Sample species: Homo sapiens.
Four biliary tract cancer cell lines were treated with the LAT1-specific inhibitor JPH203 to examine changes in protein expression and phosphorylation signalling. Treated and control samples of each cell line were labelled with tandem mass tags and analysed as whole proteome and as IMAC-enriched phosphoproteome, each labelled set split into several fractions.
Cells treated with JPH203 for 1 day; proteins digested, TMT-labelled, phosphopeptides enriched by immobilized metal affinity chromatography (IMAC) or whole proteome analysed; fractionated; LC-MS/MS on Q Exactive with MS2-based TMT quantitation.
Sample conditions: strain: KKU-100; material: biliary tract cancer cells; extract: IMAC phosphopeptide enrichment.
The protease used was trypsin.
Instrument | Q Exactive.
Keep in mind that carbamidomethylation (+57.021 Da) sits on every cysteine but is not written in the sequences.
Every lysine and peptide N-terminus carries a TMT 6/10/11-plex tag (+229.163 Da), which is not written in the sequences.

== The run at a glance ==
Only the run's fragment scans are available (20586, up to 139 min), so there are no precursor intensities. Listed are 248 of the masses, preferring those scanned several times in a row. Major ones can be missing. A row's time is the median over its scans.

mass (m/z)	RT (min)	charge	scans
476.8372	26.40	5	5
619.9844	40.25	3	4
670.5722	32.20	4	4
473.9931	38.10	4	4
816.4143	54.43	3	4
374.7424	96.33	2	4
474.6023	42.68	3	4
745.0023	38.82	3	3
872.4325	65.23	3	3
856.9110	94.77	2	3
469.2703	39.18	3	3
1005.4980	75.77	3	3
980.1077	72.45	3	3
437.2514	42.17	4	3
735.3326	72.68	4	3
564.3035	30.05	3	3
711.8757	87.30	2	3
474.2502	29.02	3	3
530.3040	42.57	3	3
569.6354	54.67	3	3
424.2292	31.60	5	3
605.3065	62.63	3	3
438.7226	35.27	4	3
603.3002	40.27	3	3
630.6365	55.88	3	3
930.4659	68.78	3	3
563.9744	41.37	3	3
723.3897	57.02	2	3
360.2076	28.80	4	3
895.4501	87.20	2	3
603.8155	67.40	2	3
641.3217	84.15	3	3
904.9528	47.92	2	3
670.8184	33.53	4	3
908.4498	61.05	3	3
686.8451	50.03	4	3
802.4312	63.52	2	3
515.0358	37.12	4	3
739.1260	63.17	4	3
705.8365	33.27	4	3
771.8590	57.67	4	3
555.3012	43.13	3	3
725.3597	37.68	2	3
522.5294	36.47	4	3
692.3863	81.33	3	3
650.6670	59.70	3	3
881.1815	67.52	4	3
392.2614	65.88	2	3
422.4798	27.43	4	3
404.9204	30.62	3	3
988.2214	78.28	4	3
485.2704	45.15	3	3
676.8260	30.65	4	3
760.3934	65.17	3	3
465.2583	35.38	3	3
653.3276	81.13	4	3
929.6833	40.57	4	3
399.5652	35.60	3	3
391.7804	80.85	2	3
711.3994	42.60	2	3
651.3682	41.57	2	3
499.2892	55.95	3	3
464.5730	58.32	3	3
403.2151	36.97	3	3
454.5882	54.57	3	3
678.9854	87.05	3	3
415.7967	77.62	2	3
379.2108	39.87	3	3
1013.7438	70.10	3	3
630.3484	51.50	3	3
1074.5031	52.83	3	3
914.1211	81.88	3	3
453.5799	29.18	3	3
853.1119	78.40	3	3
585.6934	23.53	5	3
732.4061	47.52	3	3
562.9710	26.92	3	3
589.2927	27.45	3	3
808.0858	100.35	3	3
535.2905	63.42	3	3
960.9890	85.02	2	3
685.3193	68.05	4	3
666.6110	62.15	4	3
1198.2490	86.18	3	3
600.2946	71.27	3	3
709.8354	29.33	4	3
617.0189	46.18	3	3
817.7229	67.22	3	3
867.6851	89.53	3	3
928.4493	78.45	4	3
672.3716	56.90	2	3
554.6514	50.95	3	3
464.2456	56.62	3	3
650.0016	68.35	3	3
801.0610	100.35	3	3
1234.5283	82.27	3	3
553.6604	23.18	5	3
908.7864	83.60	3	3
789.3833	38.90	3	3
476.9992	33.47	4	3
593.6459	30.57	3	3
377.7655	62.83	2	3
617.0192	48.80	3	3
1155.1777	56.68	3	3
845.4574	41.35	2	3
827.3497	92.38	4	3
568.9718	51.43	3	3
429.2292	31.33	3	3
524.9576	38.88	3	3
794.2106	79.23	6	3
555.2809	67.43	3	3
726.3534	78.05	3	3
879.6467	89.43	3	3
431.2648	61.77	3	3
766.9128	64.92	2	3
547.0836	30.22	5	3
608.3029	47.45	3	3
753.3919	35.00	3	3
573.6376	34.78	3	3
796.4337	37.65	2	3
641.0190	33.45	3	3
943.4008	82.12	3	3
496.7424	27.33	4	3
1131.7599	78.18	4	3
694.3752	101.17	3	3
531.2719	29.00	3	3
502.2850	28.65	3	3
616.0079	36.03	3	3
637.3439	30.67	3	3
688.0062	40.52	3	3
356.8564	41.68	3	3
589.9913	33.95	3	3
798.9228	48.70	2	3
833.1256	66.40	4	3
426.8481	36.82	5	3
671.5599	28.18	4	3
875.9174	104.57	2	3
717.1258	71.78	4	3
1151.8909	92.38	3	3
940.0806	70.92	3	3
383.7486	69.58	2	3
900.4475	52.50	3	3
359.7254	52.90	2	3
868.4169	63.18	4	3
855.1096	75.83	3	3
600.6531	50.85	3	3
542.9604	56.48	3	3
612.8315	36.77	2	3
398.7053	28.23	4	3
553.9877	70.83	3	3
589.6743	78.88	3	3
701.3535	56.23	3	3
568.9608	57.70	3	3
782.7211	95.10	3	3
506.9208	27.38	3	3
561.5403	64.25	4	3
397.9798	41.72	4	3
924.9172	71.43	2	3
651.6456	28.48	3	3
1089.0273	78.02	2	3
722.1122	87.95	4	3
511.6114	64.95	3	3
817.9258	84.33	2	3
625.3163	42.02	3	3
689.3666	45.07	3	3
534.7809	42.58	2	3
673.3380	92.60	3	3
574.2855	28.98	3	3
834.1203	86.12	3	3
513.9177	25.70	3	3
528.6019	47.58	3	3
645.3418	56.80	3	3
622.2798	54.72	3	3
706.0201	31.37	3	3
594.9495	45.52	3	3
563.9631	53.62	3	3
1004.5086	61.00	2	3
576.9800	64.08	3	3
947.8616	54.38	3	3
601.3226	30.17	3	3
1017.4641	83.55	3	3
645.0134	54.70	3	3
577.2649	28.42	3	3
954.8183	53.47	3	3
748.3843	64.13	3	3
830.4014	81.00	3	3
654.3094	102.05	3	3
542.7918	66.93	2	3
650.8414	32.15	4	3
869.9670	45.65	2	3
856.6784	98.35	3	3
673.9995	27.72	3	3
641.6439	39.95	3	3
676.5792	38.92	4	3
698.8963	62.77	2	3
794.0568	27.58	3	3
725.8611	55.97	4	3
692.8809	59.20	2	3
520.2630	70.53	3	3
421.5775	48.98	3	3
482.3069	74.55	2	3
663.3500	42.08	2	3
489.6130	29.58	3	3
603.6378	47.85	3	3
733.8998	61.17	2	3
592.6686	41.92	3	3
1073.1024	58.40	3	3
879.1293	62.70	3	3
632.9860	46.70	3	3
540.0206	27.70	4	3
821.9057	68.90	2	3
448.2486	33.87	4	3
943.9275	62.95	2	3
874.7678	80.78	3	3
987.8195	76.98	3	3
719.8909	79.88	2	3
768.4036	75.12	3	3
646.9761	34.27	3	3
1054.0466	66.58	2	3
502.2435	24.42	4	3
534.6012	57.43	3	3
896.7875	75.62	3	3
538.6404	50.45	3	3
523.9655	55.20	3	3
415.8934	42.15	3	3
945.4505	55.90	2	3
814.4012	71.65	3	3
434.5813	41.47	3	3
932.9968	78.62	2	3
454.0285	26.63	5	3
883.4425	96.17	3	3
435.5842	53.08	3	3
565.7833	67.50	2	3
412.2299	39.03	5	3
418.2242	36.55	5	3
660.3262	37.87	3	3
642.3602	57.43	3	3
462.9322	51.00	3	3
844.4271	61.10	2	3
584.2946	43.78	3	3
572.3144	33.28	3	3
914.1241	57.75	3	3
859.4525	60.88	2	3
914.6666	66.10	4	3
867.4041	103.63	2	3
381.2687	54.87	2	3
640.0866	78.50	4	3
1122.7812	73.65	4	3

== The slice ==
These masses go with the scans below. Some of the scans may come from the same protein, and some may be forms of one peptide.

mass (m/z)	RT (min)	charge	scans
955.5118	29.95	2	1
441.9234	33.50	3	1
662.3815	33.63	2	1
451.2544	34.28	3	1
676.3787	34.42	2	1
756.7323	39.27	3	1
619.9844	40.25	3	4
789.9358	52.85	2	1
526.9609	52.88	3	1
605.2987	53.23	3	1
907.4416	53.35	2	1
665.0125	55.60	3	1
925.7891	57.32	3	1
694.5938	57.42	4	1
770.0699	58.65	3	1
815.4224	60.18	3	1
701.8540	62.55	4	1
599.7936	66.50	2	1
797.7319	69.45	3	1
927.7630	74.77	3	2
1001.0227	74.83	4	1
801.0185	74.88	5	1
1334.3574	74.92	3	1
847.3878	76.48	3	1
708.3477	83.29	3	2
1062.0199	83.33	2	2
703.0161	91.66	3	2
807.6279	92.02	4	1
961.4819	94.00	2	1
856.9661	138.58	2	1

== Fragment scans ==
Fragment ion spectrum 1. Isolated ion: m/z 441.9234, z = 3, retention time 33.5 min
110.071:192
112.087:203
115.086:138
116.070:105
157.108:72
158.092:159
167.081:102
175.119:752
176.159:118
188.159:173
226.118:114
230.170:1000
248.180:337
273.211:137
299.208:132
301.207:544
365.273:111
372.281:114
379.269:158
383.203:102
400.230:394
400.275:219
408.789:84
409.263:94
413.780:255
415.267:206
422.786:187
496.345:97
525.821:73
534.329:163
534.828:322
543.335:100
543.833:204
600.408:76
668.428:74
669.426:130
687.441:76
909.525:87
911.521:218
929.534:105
Peak identities:
y1 175.119
y3 400.230
b1 301.207
b2 400.275
b3^2 379.269
y1-H2O 157.108
y1-NH3 158.092
y3-NH3 383.203
b4-H3PO4^2 413.780
a1 273.211
a2 372.281
parent-H3PO4^3 409.263
R-NH3 immonium 112.087
cleaved tag 230.170
Peptide candidates:
  AVKS[Phospho]PQR	firm
Protein: Centriole, cilia and spindle-associated protein (CCSAP, Q6IQ19)

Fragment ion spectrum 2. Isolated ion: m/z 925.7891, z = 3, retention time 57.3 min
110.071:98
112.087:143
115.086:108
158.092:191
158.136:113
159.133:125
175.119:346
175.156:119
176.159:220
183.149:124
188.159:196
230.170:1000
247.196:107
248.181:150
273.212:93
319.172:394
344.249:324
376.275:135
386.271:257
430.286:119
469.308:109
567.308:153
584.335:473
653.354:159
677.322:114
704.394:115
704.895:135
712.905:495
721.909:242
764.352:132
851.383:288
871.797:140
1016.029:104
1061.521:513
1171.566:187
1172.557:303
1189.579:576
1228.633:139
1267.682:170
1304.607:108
Peak identities:
y1 175.119
y3 319.172
y6 677.322
y7 764.352
y8 851.383
y10 1061.521
y11 1189.579
y12 1304.607
b1 386.271
y1-NH3 158.092
y11-H2O 1171.566
y11-NH3 1172.557
b2-CH4SO 469.308
b3-CH4SO 584.335
R-NH3 immonium 112.087
cleaved tag 230.170
Peptide candidates:
  RM[Oxidation]DS[Phospho]LKWDQPISSTQESGR	firm
Protein: Uncharacterized protein C6orf47 (C6orf47, O95873)

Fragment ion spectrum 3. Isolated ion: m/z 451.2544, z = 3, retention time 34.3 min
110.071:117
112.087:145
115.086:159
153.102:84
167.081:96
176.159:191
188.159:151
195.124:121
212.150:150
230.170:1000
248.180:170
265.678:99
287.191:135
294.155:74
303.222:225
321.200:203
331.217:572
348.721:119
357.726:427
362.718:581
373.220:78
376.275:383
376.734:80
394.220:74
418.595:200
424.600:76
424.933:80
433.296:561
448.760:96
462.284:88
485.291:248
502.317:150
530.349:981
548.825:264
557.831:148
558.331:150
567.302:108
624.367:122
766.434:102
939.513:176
Peak identities:
y1 376.275
y2 433.296
y3 530.349
y3^2 265.678
b1 331.217
b3 485.291
b4^2 321.200
y7-H3PO4^2 462.284
b4-NH3 624.367
b5-H3PO4^2 362.718
a1 303.222
parent-H3PO4^3 418.595
R-NH3 immonium 112.087
cleaved tag 230.170
Peptide candidates:
  TPGRT[Phospho]PGK	firm
Protein: Cell division cycle protein 20 homolog (CDC20, Q12834)

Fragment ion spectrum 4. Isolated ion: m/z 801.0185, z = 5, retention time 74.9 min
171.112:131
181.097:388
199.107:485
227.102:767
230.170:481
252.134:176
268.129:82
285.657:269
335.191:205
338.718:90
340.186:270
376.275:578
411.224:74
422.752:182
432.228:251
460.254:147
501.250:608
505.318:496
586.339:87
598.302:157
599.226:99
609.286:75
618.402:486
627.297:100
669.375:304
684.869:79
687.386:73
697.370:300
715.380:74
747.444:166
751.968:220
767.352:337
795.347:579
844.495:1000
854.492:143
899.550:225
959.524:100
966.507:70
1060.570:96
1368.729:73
Peak identities:
y1 376.275
y2 505.318
y3 618.402
y4 747.444
y5 844.495
y5^2 422.752
y6 959.524
y7 1060.570
b2 432.228
b3 599.226
b5 795.347
b3-H3PO4 501.250
b4-H3PO4 598.302
b5-H3PO4 697.370
b8-H3PO4 966.507
a5 767.352
internal AV 171.112
internal PT-H2O 181.097
internal PT 199.107
internal PE 227.102
internal PEL 340.186
internal PELA 411.224
internal PELATD 627.297
cleaved tag 230.170
Peptide candidates:
  SDS[Phospho]PVPTAPTSGGPKPSTASAVPELATDPELEK	good
Protein: N(6)-adenosine-methyltransferase catalytic subunit METTL3 (METTL3, Q86U44)

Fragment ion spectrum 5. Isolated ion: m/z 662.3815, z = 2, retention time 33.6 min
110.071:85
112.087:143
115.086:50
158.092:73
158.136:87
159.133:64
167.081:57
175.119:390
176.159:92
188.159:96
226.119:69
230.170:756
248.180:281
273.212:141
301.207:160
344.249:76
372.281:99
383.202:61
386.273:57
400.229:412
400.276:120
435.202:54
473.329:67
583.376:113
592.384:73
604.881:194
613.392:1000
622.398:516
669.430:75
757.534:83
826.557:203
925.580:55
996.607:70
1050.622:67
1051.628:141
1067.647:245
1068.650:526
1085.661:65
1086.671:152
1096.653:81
The same neutral mass as scan 1, in a different charge state and at about the same time. Recurring here: that scan's b1, b2, y1 and y3.
Peak identities:
y1 175.119
y3 400.229
b1 301.207
b2 400.276
b3 757.534
y1-NH3 158.092
y3-NH3 383.202
y6-H3PO4 925.580
b4-H3PO4 826.557
a1 273.212
a2 372.281
parent-H3PO4^2 613.392
R-NH3 immonium 112.087
cleaved tag 230.170
Peptide candidates:
  AVKS[Phospho]PQR	firm
Protein: Centriole, cilia and spindle-associated protein (CCSAP, Q6IQ19)

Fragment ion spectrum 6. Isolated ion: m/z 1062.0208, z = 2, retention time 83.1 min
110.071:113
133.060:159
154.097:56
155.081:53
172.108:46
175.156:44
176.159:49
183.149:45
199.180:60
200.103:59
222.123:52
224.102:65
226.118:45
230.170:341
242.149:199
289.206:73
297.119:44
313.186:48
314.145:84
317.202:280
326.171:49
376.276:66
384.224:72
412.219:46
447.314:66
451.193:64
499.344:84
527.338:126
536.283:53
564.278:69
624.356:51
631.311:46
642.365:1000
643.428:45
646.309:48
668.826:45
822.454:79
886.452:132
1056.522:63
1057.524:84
Peak identities:
y1 133.060
b1 317.202
b3 527.338
b4 642.365
b6 886.452
y3-H2O 314.145
b4-H2O 624.356
b6-CH4SO 822.454
b8-H3PO4 1056.522
a1 289.206
a3 499.344
internal PG 155.081
internal QA-CO 172.108
internal QA 200.103
internal LQ 242.149
internal LQA 313.186
internal PLD 326.171
internal PGSGL 412.219
cleaved tag 230.170
Peptide candidates:
  SPLDPM[Oxidation]TS[Phospho]PGSGLILQAN	fair
  SPLDPM[Oxidation]TSPGS[Phospho]GLILQAN	speculative
  SPLDPM[Oxidation]T[Phospho]SPGSGLILQAN	speculative
Protein: 3',5'-cyclic-AMP phosphodiesterase 4D (PDE4D, Q08499)

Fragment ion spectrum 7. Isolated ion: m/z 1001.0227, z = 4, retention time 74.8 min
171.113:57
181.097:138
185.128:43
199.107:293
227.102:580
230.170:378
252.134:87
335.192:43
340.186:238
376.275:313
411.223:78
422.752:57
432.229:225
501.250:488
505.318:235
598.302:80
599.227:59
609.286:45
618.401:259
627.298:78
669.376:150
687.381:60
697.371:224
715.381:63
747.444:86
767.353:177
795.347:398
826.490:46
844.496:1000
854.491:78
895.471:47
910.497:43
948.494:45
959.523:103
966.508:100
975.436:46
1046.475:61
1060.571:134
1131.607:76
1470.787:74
Same neutral mass as scan 4, in a different charge state and at about the same time. Recurring here: scan 4's y1, y2, y3, y4, y5, y5^2, y6 and y7.
Peak identities:
y1 376.275
y2 505.318
y3 618.401
y4 747.444
y5 844.496
y5^2 422.752
y6 959.523
y7 1060.571
y8 1131.607
y11 1470.787
b2 432.229
b3 599.227
b5 795.347
y5-H2O 826.490
b3-H3PO4 501.250
b4-H3PO4 598.302
b5-H3PO4 697.371
b7-H3PO4 895.471
b7-H2O 975.436
b8-H3PO4 966.508
b8-H2O 1046.475
b15-H3PO4^2 910.497
a5 767.353
internal AV 171.113
internal PT-H2O 181.097
internal LA 185.128
internal PT 199.107
internal PE 227.102
internal PEL 340.186
internal PELA 411.223
internal PELATD 627.298
cleaved tag 230.170
Peptide candidates:
  SDS[Phospho]PVPTAPTSGGPKPSTASAVPELATDPELEK	firm
Protein: N(6)-adenosine-methyltransferase catalytic subunit METTL3 (METTL3, Q86U44)

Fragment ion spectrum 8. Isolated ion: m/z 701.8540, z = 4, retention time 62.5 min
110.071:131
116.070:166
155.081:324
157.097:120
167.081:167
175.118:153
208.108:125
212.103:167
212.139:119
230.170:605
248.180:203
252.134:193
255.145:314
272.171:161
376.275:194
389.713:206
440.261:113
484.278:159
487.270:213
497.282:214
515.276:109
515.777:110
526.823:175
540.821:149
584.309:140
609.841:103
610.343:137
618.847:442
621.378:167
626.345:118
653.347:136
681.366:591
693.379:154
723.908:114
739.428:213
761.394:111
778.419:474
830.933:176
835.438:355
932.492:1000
Peak identities:
y1 175.118
y2 272.171
y4 440.261
y5 497.282
y6 584.309
y7 681.366
y8 778.419
y8^2 389.713
y9 835.438
y10 932.492
y11^2 515.276
b3 487.270
b7^2 484.278
b8^2 540.821
y2-NH3 255.145
y8-NH3 761.394
b4-NH3 626.345
b5-NH3 739.428
b10-H3PO4^2 618.847
internal GP 155.081
internal PN 212.103
internal GPP 252.134
cleaved tag 230.170
y11^2 13C 515.777
Peptide candidates:
  AADRLPNLSS[Phospho]PSAEGPPGPPSGPAPR	fair
  AADRLPNLS[Phospho]SPSAEGPPGPPSGPAPR	speculative
Protein: Target of Myb1 membrane trafficking protein (TOM1, O60784)

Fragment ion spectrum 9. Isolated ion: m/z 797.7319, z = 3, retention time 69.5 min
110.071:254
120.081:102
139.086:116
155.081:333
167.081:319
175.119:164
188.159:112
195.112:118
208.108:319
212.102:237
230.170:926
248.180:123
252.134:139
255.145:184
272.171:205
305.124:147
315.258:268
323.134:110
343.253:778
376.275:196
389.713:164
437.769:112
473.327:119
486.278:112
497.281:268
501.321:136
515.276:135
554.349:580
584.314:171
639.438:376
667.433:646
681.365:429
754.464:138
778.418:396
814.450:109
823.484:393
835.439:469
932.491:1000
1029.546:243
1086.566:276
Peak identities:
y1 175.119
y2 272.171
y5 497.281
y6 584.314
y7 681.365
y8 778.418
y8^2 389.713
y9 835.439
y10 932.491
y11 1029.546
y11^2 515.276
y12 1086.566
b1 343.253
b3 554.349
b4 667.433
b5 754.464
y2-NH3 255.145
b6-H3PO4 823.484
a1 315.258
a4 639.438
internal GP 155.081
internal PP 195.112
internal PN 212.102
internal GPP 252.134
cleaved tag 230.170
Peptide candidates:
  LPNLSS[Phospho]PSAEGPPGPPSGPAPR	good
Protein: Target of Myb1 membrane trafficking protein (TOM1, O60784)

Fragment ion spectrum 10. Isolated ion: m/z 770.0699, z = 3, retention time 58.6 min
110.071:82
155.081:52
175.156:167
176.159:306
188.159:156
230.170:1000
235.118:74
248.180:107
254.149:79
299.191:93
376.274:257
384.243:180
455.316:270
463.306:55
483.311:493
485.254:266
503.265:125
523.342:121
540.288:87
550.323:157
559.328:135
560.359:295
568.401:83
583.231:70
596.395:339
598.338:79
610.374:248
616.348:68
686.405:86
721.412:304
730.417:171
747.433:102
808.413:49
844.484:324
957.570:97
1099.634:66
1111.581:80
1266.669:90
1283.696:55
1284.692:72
Peak identities:
y1 376.274
y2 463.306
y3 560.359
b2 384.243
b3 483.311
b4 596.395
y5-H3PO4 686.405
y9-H3PO4 1099.634
y9-H3PO4^2 550.323
a3 455.316
a4 568.401
cleaved tag 230.170
Peptide candidates:
  PGVIPSESNGLSRGS[Phospho]PSK as its M+1 isotope	speculative
  PGVIPSES[Phospho]N[Deamidated]GLSRGSPSK	speculative
  PGVIPS[Phospho]ESNGLSRGSPSK as its M+1 isotope	speculative
  PGVIPSES[Phospho]NGLSRGSPSK as its M+1 isotope	speculative
Protein: Ubiquitin carboxyl-terminal hydrolase 1 (USP1, O94782)

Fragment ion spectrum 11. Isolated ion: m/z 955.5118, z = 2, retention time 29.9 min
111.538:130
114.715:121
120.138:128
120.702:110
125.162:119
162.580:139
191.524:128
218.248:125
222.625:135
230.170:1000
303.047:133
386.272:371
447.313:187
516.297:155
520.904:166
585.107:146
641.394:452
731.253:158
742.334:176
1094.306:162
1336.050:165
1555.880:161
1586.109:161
Peak identities:
y2 447.313
y4 641.394
b1 386.272
cleaved tag 230.170
Peptide candidates:
  RRS[Phospho]PPPGPDGHAK	good
Protein: tRNA (guanine-N(7)-)-methyltransferase non-catalytic subunit WDR4 (WDR4, P57081)

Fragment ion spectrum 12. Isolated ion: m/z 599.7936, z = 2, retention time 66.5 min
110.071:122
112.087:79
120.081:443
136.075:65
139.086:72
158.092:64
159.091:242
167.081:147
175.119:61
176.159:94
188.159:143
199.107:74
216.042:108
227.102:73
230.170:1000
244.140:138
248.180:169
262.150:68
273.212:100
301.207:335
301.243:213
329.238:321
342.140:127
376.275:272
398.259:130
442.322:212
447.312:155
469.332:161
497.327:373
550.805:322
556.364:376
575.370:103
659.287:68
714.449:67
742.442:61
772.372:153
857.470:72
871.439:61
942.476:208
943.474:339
Peak identities:
y1 175.119
b1 329.238
b2 442.322
b3 556.364
b4 742.442
b5 857.470
y1-NH3 158.092
y2-H3PO4 244.140
y5-H3PO4 659.287
y6-H3PO4 772.372
a1 301.243
a4 714.449
parent-H3PO4^2 550.805
R-NH3 immonium 112.087
W immonium 159.091
cleaved tag 230.170
Peptide candidates:
  VLNWDS[Phospho]R	firm
Protein: Ras-related protein Rab-32 (RAB32, Q13637)

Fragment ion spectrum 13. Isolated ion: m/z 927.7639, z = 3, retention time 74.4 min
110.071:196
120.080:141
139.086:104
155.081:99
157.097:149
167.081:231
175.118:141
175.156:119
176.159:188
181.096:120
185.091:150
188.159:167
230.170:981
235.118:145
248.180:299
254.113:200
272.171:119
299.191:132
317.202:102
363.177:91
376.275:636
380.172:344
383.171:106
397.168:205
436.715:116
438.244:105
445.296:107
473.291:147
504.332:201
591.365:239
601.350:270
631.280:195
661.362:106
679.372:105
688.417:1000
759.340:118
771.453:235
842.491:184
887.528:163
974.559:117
Peak identities:
y1 376.275
y2 504.332
y3 591.365
y4 688.417
b1 397.168
b3 631.280
b4 759.340
b4^2 380.172
b5^2 436.715
y5-H3PO4 771.453
y6-H3PO4 842.491
b4-H3PO4 661.362
b6-H3PO4 887.528
b7-H3PO4 974.559
internal SP-CO 157.097
internal SP-H2O 167.081
internal SP 185.091
internal PH 235.118
internal PHQ 363.177
H immonium 110.071
F immonium 120.080
cleaved tag 230.170
Peptide candidates:
  S[Phospho]PHQLLSPSSFS[Phospho]PSAT[Phospho]PSQK	tentative
  S[Phospho]PHQLLSPSSFSPS[Phospho]AT[Phospho]PSQK	speculative
  S[Phospho]PHQLLSPS[Phospho]SFSPSAT[Phospho]PSQK	speculative
  S[Phospho]PHQLLSPSS[Phospho]FSPSAT[Phospho]PSQK	speculative
Protein: DNA polymerase alpha subunit B (POLA2, Q14181)

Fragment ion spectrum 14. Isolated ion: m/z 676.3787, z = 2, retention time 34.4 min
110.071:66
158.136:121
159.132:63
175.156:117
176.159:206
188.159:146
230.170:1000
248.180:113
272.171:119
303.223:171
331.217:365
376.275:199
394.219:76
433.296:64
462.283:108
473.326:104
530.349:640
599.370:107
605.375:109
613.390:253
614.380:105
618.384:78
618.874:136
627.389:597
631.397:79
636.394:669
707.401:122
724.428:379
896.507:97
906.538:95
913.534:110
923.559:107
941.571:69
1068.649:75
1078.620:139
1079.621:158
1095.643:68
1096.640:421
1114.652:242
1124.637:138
Same neutral mass as scan 3, at another charge and at about the same time. The peaks in common include that scan's b1, y1, y2 and y3.
Peak identities:
y1 376.275
y2 433.296
y3 530.349
b1 331.217
y4-H3PO4 613.390
y7-H3PO4 923.559
y7-H3PO4^2 462.283
b5-H3PO4 724.428
a1 303.223
parent-H3PO4^2 627.389
cleaved tag 230.170
Peptide candidates:
  TPGRT[Phospho]PGK	firm
Protein: Cell division cycle protein 20 homolog (CDC20, Q12834)

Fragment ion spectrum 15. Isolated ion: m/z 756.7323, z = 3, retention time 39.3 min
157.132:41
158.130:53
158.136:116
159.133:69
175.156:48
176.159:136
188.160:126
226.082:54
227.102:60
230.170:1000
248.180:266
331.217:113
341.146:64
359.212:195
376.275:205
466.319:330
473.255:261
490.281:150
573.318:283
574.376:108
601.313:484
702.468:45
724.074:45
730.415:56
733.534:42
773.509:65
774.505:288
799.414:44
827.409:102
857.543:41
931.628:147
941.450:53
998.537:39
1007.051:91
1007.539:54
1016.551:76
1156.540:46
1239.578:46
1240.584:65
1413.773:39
Peak identities:
y1 376.275
y2 733.534
y4 931.628
y4^2 466.319
b1 359.212
b2 473.255
b3 601.313
b5 827.409
b6 941.450
b8 1156.540
b9-H3PO4 1239.578
a1 331.217
a3 573.318
a5 799.414
parent-H3PO4^3 724.074
internal PE 227.102
internal PEN 341.146
cleaved tag 230.170
b9-H3PO4 13C 1240.584
Peptide candidates:
  ENQPENSQT[Phospho]PTKK	good
  ENQPENS[Phospho]QTPTKK	speculative
Protein: Cell division cycle protein 20 homolog (CDC20, Q12834)

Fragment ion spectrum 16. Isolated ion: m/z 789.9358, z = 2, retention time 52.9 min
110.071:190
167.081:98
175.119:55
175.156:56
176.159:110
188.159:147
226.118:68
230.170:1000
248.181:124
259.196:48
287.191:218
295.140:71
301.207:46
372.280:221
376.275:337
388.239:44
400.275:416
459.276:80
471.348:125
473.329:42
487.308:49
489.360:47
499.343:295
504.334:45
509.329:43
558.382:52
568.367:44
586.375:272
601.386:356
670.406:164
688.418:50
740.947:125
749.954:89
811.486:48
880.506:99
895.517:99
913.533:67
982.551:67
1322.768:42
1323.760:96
Peak identities:
y1 376.275
y2 504.334
y3 601.386
b1 287.191
b2 400.275
b3 499.343
b4 586.375
b6 811.486
y2-NH3 487.308
y4-H3PO4 670.406
y6-H3PO4 895.517
y7-H3PO4 982.551
b4-H2O 568.367
b7-H3PO4 880.506
a1 259.196
a2 372.280
a3 471.348
a4 558.382
parent-H3PO4^2 740.947
internal PQ 226.118
cleaved tag 230.170
Peptide candidates:
  GLVSPQS[Phospho]PQK	firm
Protein: B-cell lymphoma 6 protein (BCL6, P41182)

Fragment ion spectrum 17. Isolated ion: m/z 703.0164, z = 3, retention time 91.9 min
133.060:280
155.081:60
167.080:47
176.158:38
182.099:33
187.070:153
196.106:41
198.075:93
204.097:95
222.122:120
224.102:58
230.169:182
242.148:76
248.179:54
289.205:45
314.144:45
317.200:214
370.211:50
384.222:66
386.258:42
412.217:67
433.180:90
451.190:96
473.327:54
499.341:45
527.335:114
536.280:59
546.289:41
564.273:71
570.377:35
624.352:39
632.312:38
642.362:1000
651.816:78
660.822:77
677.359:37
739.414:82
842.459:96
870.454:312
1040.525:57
Peak identities:
y1 133.060
y2 204.097
b1 317.200
b3 527.335
b4 642.362
b5 739.414
b6 870.454
y2-NH3 187.070
y3-H2O 314.144
b4-H2O 624.352
b8-H3PO4 1040.525
a1 289.205
a2 386.258
a3 499.341
a6 842.459
internal PG 155.081
internal LQ 242.148
internal PGSGL 412.217
cleaved tag 230.169
Peptide candidates:
  SPLDPMTS[Phospho]PGSGLILQAN	fair
  SPLDPMT[Phospho]SPGSGLILQAN	speculative
  SPLDPMTSPGS[Phospho]GLILQAN	speculative
Protein: 3',5'-cyclic-AMP phosphodiesterase 4D (PDE4D, Q08499)

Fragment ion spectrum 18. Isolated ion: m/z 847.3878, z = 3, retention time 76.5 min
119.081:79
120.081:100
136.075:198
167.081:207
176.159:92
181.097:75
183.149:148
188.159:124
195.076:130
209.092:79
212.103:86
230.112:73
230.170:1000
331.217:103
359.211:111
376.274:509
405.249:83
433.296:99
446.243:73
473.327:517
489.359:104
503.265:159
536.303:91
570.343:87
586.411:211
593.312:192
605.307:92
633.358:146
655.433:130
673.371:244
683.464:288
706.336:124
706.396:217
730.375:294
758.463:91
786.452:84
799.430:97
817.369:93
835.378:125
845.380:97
Peak identities:
y1 376.274
y2 473.327
b1 359.211
b2 446.243
b3 593.312
b4 706.396
y4-H3PO4 655.433
b8-H3PO4^2 605.307
b10-H3PO4^2 706.336
b12-H3PO4^2 845.380
a1 331.217
F immonium 120.081
Y immonium 136.075
cleaved tag 230.170
Peptide candidates:
  ESFLYRS[Phospho]DSDYDLS[Phospho]PK	good
  ESFLYRSDS[Phospho]DYDLS[Phospho]PK	speculative
Protein: 3',5'-cyclic-AMP phosphodiesterase 4D (PDE4D, Q08499) (or a close relative)

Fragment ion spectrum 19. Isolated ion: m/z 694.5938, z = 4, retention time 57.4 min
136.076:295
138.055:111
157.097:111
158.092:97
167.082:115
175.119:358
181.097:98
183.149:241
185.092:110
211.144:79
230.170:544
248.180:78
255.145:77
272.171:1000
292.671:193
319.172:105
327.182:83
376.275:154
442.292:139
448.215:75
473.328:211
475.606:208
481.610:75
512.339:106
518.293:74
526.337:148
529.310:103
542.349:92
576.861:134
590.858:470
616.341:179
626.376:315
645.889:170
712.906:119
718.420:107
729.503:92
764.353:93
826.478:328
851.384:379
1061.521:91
Same neutral mass as scan 2, in a different charge state and at about the same time. Recurring here: scan 2's y1, y3, y7, y8 and y10.
Peak identities:
y1 175.119
y3 319.172
y4 448.215
y7 764.353
y8 851.384
y10 1061.521
y1-NH3 158.092
cleaved tag 230.170
Peptide candidates:
  RM[Oxidation]DS[Phospho]LKWDQPISSTQESGR	good
Protein: Uncharacterized protein C6orf47 (C6orf47, O95873)

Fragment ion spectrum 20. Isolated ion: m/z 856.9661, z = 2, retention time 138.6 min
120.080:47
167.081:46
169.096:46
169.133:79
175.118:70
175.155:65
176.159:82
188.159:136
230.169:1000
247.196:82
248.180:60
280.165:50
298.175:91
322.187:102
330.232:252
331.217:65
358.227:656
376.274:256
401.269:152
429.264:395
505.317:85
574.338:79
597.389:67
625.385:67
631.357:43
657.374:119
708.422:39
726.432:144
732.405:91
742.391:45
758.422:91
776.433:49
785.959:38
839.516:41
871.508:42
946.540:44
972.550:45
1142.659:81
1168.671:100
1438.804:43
Peak identities:
y1 376.274
y2 505.317
b4 574.338
b7 871.508
cleaved tag 230.169
Peptide candidates:
  VASSSLPVS[Phospho]AEK	tentative
  VASSS[Phospho]LPVSAEK	speculative
Protein: Kinesin-like protein KIF16B (KIF16B, Q96L93)

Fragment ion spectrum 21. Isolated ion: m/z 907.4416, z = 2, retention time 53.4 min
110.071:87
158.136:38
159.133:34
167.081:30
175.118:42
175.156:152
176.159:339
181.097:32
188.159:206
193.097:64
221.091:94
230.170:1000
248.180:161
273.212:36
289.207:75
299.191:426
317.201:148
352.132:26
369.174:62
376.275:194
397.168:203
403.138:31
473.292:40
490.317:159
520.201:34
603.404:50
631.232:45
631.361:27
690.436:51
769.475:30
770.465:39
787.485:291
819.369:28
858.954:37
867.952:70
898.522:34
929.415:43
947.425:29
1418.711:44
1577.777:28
Peak identities:
y1 376.275
y2 490.317
y3 603.404
y4 690.436
y5 787.485
b1 397.168
y2-NH3 473.292
y5-H2O 769.475
y5-NH3 770.465
y6-NH3 898.522
b6-H3PO4 929.415
a1 369.174
internal CNQ 403.138
internal PMCNQ 631.232
cleaved tag 230.170
Peptide candidates:
  S[Phospho]PMCNQPSINK	firm
Protein: 3',5'-cyclic-AMP phosphodiesterase 4D (PDE4D, Q08499)

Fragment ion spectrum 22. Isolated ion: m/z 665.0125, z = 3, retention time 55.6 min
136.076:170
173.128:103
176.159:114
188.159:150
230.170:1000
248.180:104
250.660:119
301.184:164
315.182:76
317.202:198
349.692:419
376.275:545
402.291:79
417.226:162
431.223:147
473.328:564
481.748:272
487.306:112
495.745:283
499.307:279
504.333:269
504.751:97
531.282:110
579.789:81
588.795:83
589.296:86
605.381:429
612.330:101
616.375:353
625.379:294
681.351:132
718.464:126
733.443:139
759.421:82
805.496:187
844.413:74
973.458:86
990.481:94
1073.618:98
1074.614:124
Peak identities:
y1 376.275
y2 504.333
y3 605.381
y4 718.464
y5 805.496
b2^2 250.660
b3^2 315.182
y2-NH3 487.306
b3-NH3 612.330
b4-H3PO4^2 349.692
b5-H3PO4^2 431.223
b6-H3PO4 990.481
b6-H3PO4^2 495.745
b8-H3PO4^2 588.795
Y immonium 136.076
cleaved tag 230.170
b8-H3PO4^2 13C 589.296
Peptide candidates:
  NRES[Phospho]YEVSLTQK as its M+1 isotope	firm
Protein: OCIA domain-containing protein 1 (OCIAD1, Q9NX40)

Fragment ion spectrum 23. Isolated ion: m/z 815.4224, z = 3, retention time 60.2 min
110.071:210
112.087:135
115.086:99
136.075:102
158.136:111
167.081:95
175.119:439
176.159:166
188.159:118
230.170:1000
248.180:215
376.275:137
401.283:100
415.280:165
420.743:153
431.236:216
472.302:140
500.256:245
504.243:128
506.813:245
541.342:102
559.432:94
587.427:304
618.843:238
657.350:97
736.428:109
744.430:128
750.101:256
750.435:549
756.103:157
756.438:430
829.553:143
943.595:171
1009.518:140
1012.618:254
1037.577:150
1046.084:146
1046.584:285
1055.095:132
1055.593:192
Peak identities:
y1 175.119
y4 431.236
b1 587.427
b3 829.553
b3^2 415.280
b4 943.595
b4^2 472.302
y5-H3PO4 500.256
y8-H3PO4^2 420.743
y12-H3PO4^2 618.843
b5-H3PO4 1012.618
b5-H3PO4^2 506.813
a1 559.432
R-NH3 immonium 112.087
cleaved tag 230.170
Peptide candidates:
  KLENS[Phospho]PLGEALRS[Phospho]GQAR	firm
Protein: OCIA domain-containing protein 1 (OCIAD1, Q9NX40)

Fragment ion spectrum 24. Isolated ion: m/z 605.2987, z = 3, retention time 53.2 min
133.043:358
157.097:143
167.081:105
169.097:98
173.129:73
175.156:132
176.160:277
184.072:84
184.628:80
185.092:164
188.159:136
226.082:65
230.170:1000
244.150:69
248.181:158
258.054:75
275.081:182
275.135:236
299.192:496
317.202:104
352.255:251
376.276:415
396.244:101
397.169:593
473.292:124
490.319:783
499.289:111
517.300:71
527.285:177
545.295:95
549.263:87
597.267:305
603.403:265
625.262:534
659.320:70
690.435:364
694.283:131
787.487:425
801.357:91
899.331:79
Same neutral mass as scan 21, in a different charge state and at about the same time. The peaks in common include that scan's b1, y1, y2, y3, y4 and y5.
Peak identities:
y1 376.276
y2 490.319
y3 603.403
y4 690.435
y5 787.487
b1 397.169
b3 625.262
b5 899.331
y2-NH3 473.292
b2-H3PO4 396.244
b3-H3PO4 527.285
b5-H3PO4 801.357
a3 597.267
internal PS-CO 157.097
internal PS-H2O 167.081
internal PS 185.092
internal CN 275.081
C(cam) immonium 133.043
cleaved tag 230.170
Peptide candidates:
  S[Phospho]PMCNQPSINK	firm
Protein: 3',5'-cyclic-AMP phosphodiesterase 4D (PDE4D, Q08499)

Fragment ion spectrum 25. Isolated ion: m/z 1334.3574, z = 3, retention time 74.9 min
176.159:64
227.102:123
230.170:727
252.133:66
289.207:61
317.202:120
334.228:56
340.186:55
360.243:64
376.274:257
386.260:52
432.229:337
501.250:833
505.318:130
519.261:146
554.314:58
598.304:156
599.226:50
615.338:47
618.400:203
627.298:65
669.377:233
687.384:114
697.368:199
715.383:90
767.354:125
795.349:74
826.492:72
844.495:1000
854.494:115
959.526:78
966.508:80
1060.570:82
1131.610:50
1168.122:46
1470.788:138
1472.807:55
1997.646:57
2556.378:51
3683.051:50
Same neutral mass as scan 4, at another charge and at about the same time. Recurring here: that scan's b3, b5, y1, y2, y3, y5, y6 and y7.
Peak identities:
y1 376.274
y2 505.318
y3 618.400
y5 844.495
y6 959.526
y7 1060.570
y8 1131.610
y11 1470.788
b1 317.202
b2 432.229
b3 599.226
b5 795.349
y5-H2O 826.492
b3-H3PO4 501.250
b4-H3PO4 598.304
b5-H3PO4 697.368
b8-H3PO4 966.508
a1 289.207
a5 767.354
internal PE 227.102
internal PEL 340.186
internal PELATD 627.298
cleaved tag 230.170
Peptide candidates:
  SDS[Phospho]PVPTAPTSGGPKPSTASAVPELATDPELEK	good
Protein: N(6)-adenosine-methyltransferase catalytic subunit METTL3 (METTL3, Q86U44)

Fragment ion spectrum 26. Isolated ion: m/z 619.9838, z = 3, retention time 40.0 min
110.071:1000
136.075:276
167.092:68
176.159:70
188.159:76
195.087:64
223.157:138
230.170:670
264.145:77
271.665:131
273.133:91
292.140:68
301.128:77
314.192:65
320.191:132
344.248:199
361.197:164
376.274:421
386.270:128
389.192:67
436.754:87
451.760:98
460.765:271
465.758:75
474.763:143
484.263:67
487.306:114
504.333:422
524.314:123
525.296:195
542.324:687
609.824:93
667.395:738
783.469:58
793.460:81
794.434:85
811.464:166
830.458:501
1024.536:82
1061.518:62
Peak identities:
y1 376.274
y2 504.333
y3 667.395
y4 830.458
y5^2 484.263
y6 1024.536
y8^2 609.824
b1 386.270
y2-NH3 487.306
b3-H3PO4 542.324
b3-H3PO4^2 271.665
b4-H3PO4^2 320.191
b7-H3PO4^2 465.758
internal GH-CO 167.092
internal GH 195.087
internal HY-CO 273.133
internal PGH 292.140
internal HY 301.128
internal PPGH 389.192
H immonium 110.071
Y immonium 136.075
cleaved tag 230.170
Peptide candidates:
  RSS[Phospho]PPGHYYQK	good
  RS[Phospho]SPPGHYYQK	speculative
Protein: OCIA domain-containing protein 1 (OCIAD1, Q9NX40)

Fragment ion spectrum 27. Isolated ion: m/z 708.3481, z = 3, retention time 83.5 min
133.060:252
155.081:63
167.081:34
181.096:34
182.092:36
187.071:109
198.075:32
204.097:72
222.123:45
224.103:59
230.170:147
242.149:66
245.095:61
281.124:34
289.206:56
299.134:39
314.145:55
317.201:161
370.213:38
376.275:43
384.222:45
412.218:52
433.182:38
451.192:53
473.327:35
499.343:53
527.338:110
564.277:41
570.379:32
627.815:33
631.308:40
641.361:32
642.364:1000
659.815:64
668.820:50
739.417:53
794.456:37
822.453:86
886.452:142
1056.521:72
Peak identities:
y1 133.060
y2 204.097
b1 317.201
b3 527.338
b4 642.364
b5 739.417
b6 886.452
y2-NH3 187.071
y3-H2O 314.145
b6-CH4SO 822.453
b8-H3PO4 1056.521
a1 289.206
a3 499.343
internal PG 155.081
internal LQ 242.149
internal PM[Oxidation] 245.095
internal PGSG 299.134
internal PGSGL 412.218
cleaved tag 230.170
Peptide candidates:
  SPLDPM[Oxidation]TS[Phospho]PGSGLILQAN	fair
  SPLDPM[Oxidation]T[Phospho]SPGSGLILQAN	speculative
  SPLDPM[Oxidation]TSPGS[Phospho]GLILQAN	speculative
Protein: 3',5'-cyclic-AMP phosphodiesterase 4D (PDE4D, Q08499)

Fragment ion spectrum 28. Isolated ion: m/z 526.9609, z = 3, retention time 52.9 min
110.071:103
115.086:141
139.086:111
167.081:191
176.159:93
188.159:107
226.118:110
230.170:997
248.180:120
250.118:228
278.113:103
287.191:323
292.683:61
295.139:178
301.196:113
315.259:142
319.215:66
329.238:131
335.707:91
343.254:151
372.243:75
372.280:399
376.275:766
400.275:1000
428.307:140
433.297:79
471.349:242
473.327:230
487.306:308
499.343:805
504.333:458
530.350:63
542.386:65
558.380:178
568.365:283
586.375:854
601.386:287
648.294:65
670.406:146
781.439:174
Same neutral mass as scan 16, in a different charge state and at about the same time. Recurring here: scan 16's b1, b2, b3, b4, y1, y2 and y3.
Peak identities:
y1 376.275
y2 504.333
y3 601.386
y3^2 301.196
b1 287.191
b2 400.275
b3 499.343
b4 586.375
y2-NH3 487.306
y3-NH3^2 292.683
y4-H3PO4 670.406
y4-H3PO4^2 335.707
b4-H2O 568.365
a2 372.280
a3 471.349
a4 558.380
internal PQ 226.118
cleaved tag 230.170
Peptide candidates:
  GLVSPQS[Phospho]PQK	firm
Protein: B-cell lymphoma 6 protein (BCL6, P41182)

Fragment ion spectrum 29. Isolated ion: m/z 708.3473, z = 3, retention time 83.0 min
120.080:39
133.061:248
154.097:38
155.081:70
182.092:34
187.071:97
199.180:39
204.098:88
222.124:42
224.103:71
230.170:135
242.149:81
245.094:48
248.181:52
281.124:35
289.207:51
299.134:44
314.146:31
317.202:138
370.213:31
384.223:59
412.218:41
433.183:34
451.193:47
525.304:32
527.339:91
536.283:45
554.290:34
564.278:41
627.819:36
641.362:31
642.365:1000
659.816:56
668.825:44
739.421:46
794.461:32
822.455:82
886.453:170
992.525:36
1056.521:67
Peak identities:
y1 133.061
y2 204.098
b1 317.202
b3 527.339
b4 642.365
b5 739.421
b6 886.453
y2-NH3 187.071
y3-H2O 314.146
b6-CH4SO 822.455
b8-H3PO4 1056.521
a1 289.207
internal PG 155.081
internal LQ 242.149
internal PM[Oxidation] 245.094
internal PGSG 299.134
internal PGSGL 412.218
internal PGSGLI 525.304
cleaved tag 230.170
Peptide candidates:
  SPLDPM[Oxidation]TS[Phospho]PGSGLILQAN	fair
  SPLDPM[Oxidation]T[Phospho]SPGSGLILQAN	speculative
  SPLDPM[Oxidation]TSPGS[Phospho]GLILQAN	speculative
Protein: 3',5'-cyclic-AMP phosphodiesterase 4D (PDE4D, Q08499)

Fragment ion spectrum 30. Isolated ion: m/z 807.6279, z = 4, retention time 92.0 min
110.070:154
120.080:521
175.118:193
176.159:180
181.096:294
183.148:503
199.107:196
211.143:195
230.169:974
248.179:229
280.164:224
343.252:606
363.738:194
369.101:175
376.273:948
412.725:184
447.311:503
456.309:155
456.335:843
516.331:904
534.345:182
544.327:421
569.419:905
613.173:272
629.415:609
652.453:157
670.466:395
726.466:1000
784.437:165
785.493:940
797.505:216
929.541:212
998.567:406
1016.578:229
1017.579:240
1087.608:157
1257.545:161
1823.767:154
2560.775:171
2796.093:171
Peak identities:
y1 376.273
y2 447.311
y5^2 412.725
b1 343.252
b2 456.335
b3 569.419
b4 670.466
b5 785.493
b7 929.541
b8 1016.578
b9 1087.608
y3-H3PO4 516.331
y4-H3PO4 629.415
y5-H3PO4 726.466
y5-H3PO4^2 363.738
y6-H3PO4 797.505
b4-H2O 652.453
b8-H2O 998.567
internal PT-H2O 181.096
internal PL-CO 183.148
internal PT 199.107
internal PL 211.143
F immonium 120.080
cleaved tag 230.169
b8 13C 1017.579
Peptide candidates:
  LILTDSGSAPTFCS[Phospho]DDEDVAPLS[Phospho]AK	tentative
  LILTDSGSAPT[Phospho]FCSDDEDVAPLS[Phospho]AK	tentative
Protein: Protein FAM193A (FAM193A, P78312)

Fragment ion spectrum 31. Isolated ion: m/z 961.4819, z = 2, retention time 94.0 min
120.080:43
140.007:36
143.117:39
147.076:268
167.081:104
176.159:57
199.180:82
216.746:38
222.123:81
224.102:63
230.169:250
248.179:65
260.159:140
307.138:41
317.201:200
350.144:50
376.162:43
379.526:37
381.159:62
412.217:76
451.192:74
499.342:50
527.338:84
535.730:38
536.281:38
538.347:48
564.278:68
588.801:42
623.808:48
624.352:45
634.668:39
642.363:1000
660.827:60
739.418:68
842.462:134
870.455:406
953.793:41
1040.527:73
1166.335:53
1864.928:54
Peak identities:
y1 147.076
y2 260.159
b1 317.201
b3 527.338
b4 642.363
b5 739.418
b6 870.455
b4-H2O 624.352
b8-H3PO4 1040.527
a3 499.342
a6 842.462
internal PGSGL 412.217
cleaved tag 230.169
Peptide candidates:
  SPLDPMTS[Phospho]PGSGLILQ	good
  SPLDPMT[Phospho]SPGSGLILQ	speculative
  SPLDPMTSPGS[Phospho]GLILQ	speculative
Protein: 3',5'-cyclic-AMP phosphodiesterase 4D (PDE4D, Q08499)

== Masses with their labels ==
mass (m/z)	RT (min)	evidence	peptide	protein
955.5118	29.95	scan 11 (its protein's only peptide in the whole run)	RRS[Phospho]PPPGPDGHAK	WDR4 (rests on one peptide)
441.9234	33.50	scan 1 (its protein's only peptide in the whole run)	AVKS[Phospho]PQR	CCSAP (rests on one peptide)
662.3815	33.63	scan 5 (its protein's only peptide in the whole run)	AVKS[Phospho]PQR	CCSAP (rests on one peptide)
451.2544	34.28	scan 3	TPGRT[Phospho]PGK	CDC20
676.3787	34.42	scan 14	TPGRT[Phospho]PGK	CDC20
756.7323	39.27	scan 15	ENQPENSQT[Phospho]PTKK (site uncertain)	CDC20
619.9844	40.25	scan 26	RSS[Phospho]PPGHYYQK (site uncertain)	OCIAD1
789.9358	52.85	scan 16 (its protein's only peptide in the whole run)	GLVSPQS[Phospho]PQK	BCL6 (rests on one peptide)
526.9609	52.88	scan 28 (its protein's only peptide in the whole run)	GLVSPQS[Phospho]PQK	BCL6 (rests on one peptide)
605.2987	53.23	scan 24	S[Phospho]PMCNQPSINK	PDE4D
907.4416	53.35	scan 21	S[Phospho]PMCNQPSINK	PDE4D
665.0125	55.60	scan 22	NRES[Phospho]YEVSLTQK as its M+1 isotope	OCIAD1
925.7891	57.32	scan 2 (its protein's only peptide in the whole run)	RM[Oxidation]DS[Phospho]LKWDQPISSTQESGR	C6orf47 (rests on one peptide)
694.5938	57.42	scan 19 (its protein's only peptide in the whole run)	RM[Oxidation]DS[Phospho]LKWDQPISSTQESGR	C6orf47 (rests on one peptide)
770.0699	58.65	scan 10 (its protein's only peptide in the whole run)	PGVIPSESNGLSRGS[Phospho]PSK as its M+1 isotope (modification uncertain)	USP1 (rests on one peptide)
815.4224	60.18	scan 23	KLENS[Phospho]PLGEALRS[Phospho]GQAR	OCIAD1
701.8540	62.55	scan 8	AADRLPNLSS[Phospho]PSAEGPPGPPSGPAPR (site uncertain)	TOM1
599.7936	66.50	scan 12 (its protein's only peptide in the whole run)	VLNWDS[Phospho]R	RAB32 (rests on one peptide)
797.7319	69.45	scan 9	LPNLSS[Phospho]PSAEGPPGPPSGPAPR	TOM1
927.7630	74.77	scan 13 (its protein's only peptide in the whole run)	S[Phospho]PHQLLSPSSFS[Phospho]PSAT[Phospho]PSQK (site uncertain)	POLA2 (rests on one peptide)
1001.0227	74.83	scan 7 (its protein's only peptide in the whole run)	SDS[Phospho]PVPTAPTSGGPKPSTASAVPELATDPELEK	METTL3 (rests on one peptide)
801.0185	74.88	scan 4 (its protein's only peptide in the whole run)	SDS[Phospho]PVPTAPTSGGPKPSTASAVPELATDPELEK	METTL3 (rests on one peptide)
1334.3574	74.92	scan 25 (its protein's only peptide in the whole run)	SDS[Phospho]PVPTAPTSGGPKPSTASAVPELATDPELEK	METTL3 (rests on one peptide)
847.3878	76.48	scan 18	ESFLYRS[Phospho]DSDYDLS[Phospho]PK (site uncertain)	PDE4D (or a close relative)
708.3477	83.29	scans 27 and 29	SPLDPM[Oxidation]TS[Phospho]PGSGLILQAN (site uncertain)	PDE4D
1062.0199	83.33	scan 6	SPLDPM[Oxidation]TS[Phospho]PGSGLILQAN (site uncertain)	PDE4D
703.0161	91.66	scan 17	SPLDPMTS[Phospho]PGSGLILQAN (site uncertain)	PDE4D
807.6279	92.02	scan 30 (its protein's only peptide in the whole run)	LILTDSGSAPTFCS[Phospho]DDEDVAPLS[Phospho]AK (site uncertain)	FAM193A (rests on one peptide)
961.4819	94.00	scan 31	SPLDPMTS[Phospho]PGSGLILQ (site uncertain)	PDE4D
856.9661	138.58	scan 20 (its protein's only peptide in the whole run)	VASSSLPVS[Phospho]AEK (site uncertain)	KIF16B (rests on one peptide)

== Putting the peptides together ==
- Scans 3, 14 and 15: 2 peptides of Cell division cycle protein 20 homolog (CDC20, Q12834). These scans cover residues 55-62 and 98-110 of its 499 residues.
- Scans 6, 17, 18, 21, 24, 27, 29 and 31: 4 peptides of 3',5'-cyclic-AMP phosphodiesterase 4D (PDE4D, Q08499). These scans cover residues 164-181, 189-204 and 255-265 of its 809 residues. 1 of the peptides could also come from a close relative.
- Scans 8 and 9: 2 peptides of Target of Myb1 membrane trafficking protein (TOM1, O60784). These scans cover residues 453-478 of its 492 residues.
- Scans 22, 23 and 26: 3 peptides of OCIA domain-containing protein 1 (OCIAD1, Q9NX40). These scans cover residues 104-131 and 206-217 of its 245 residues.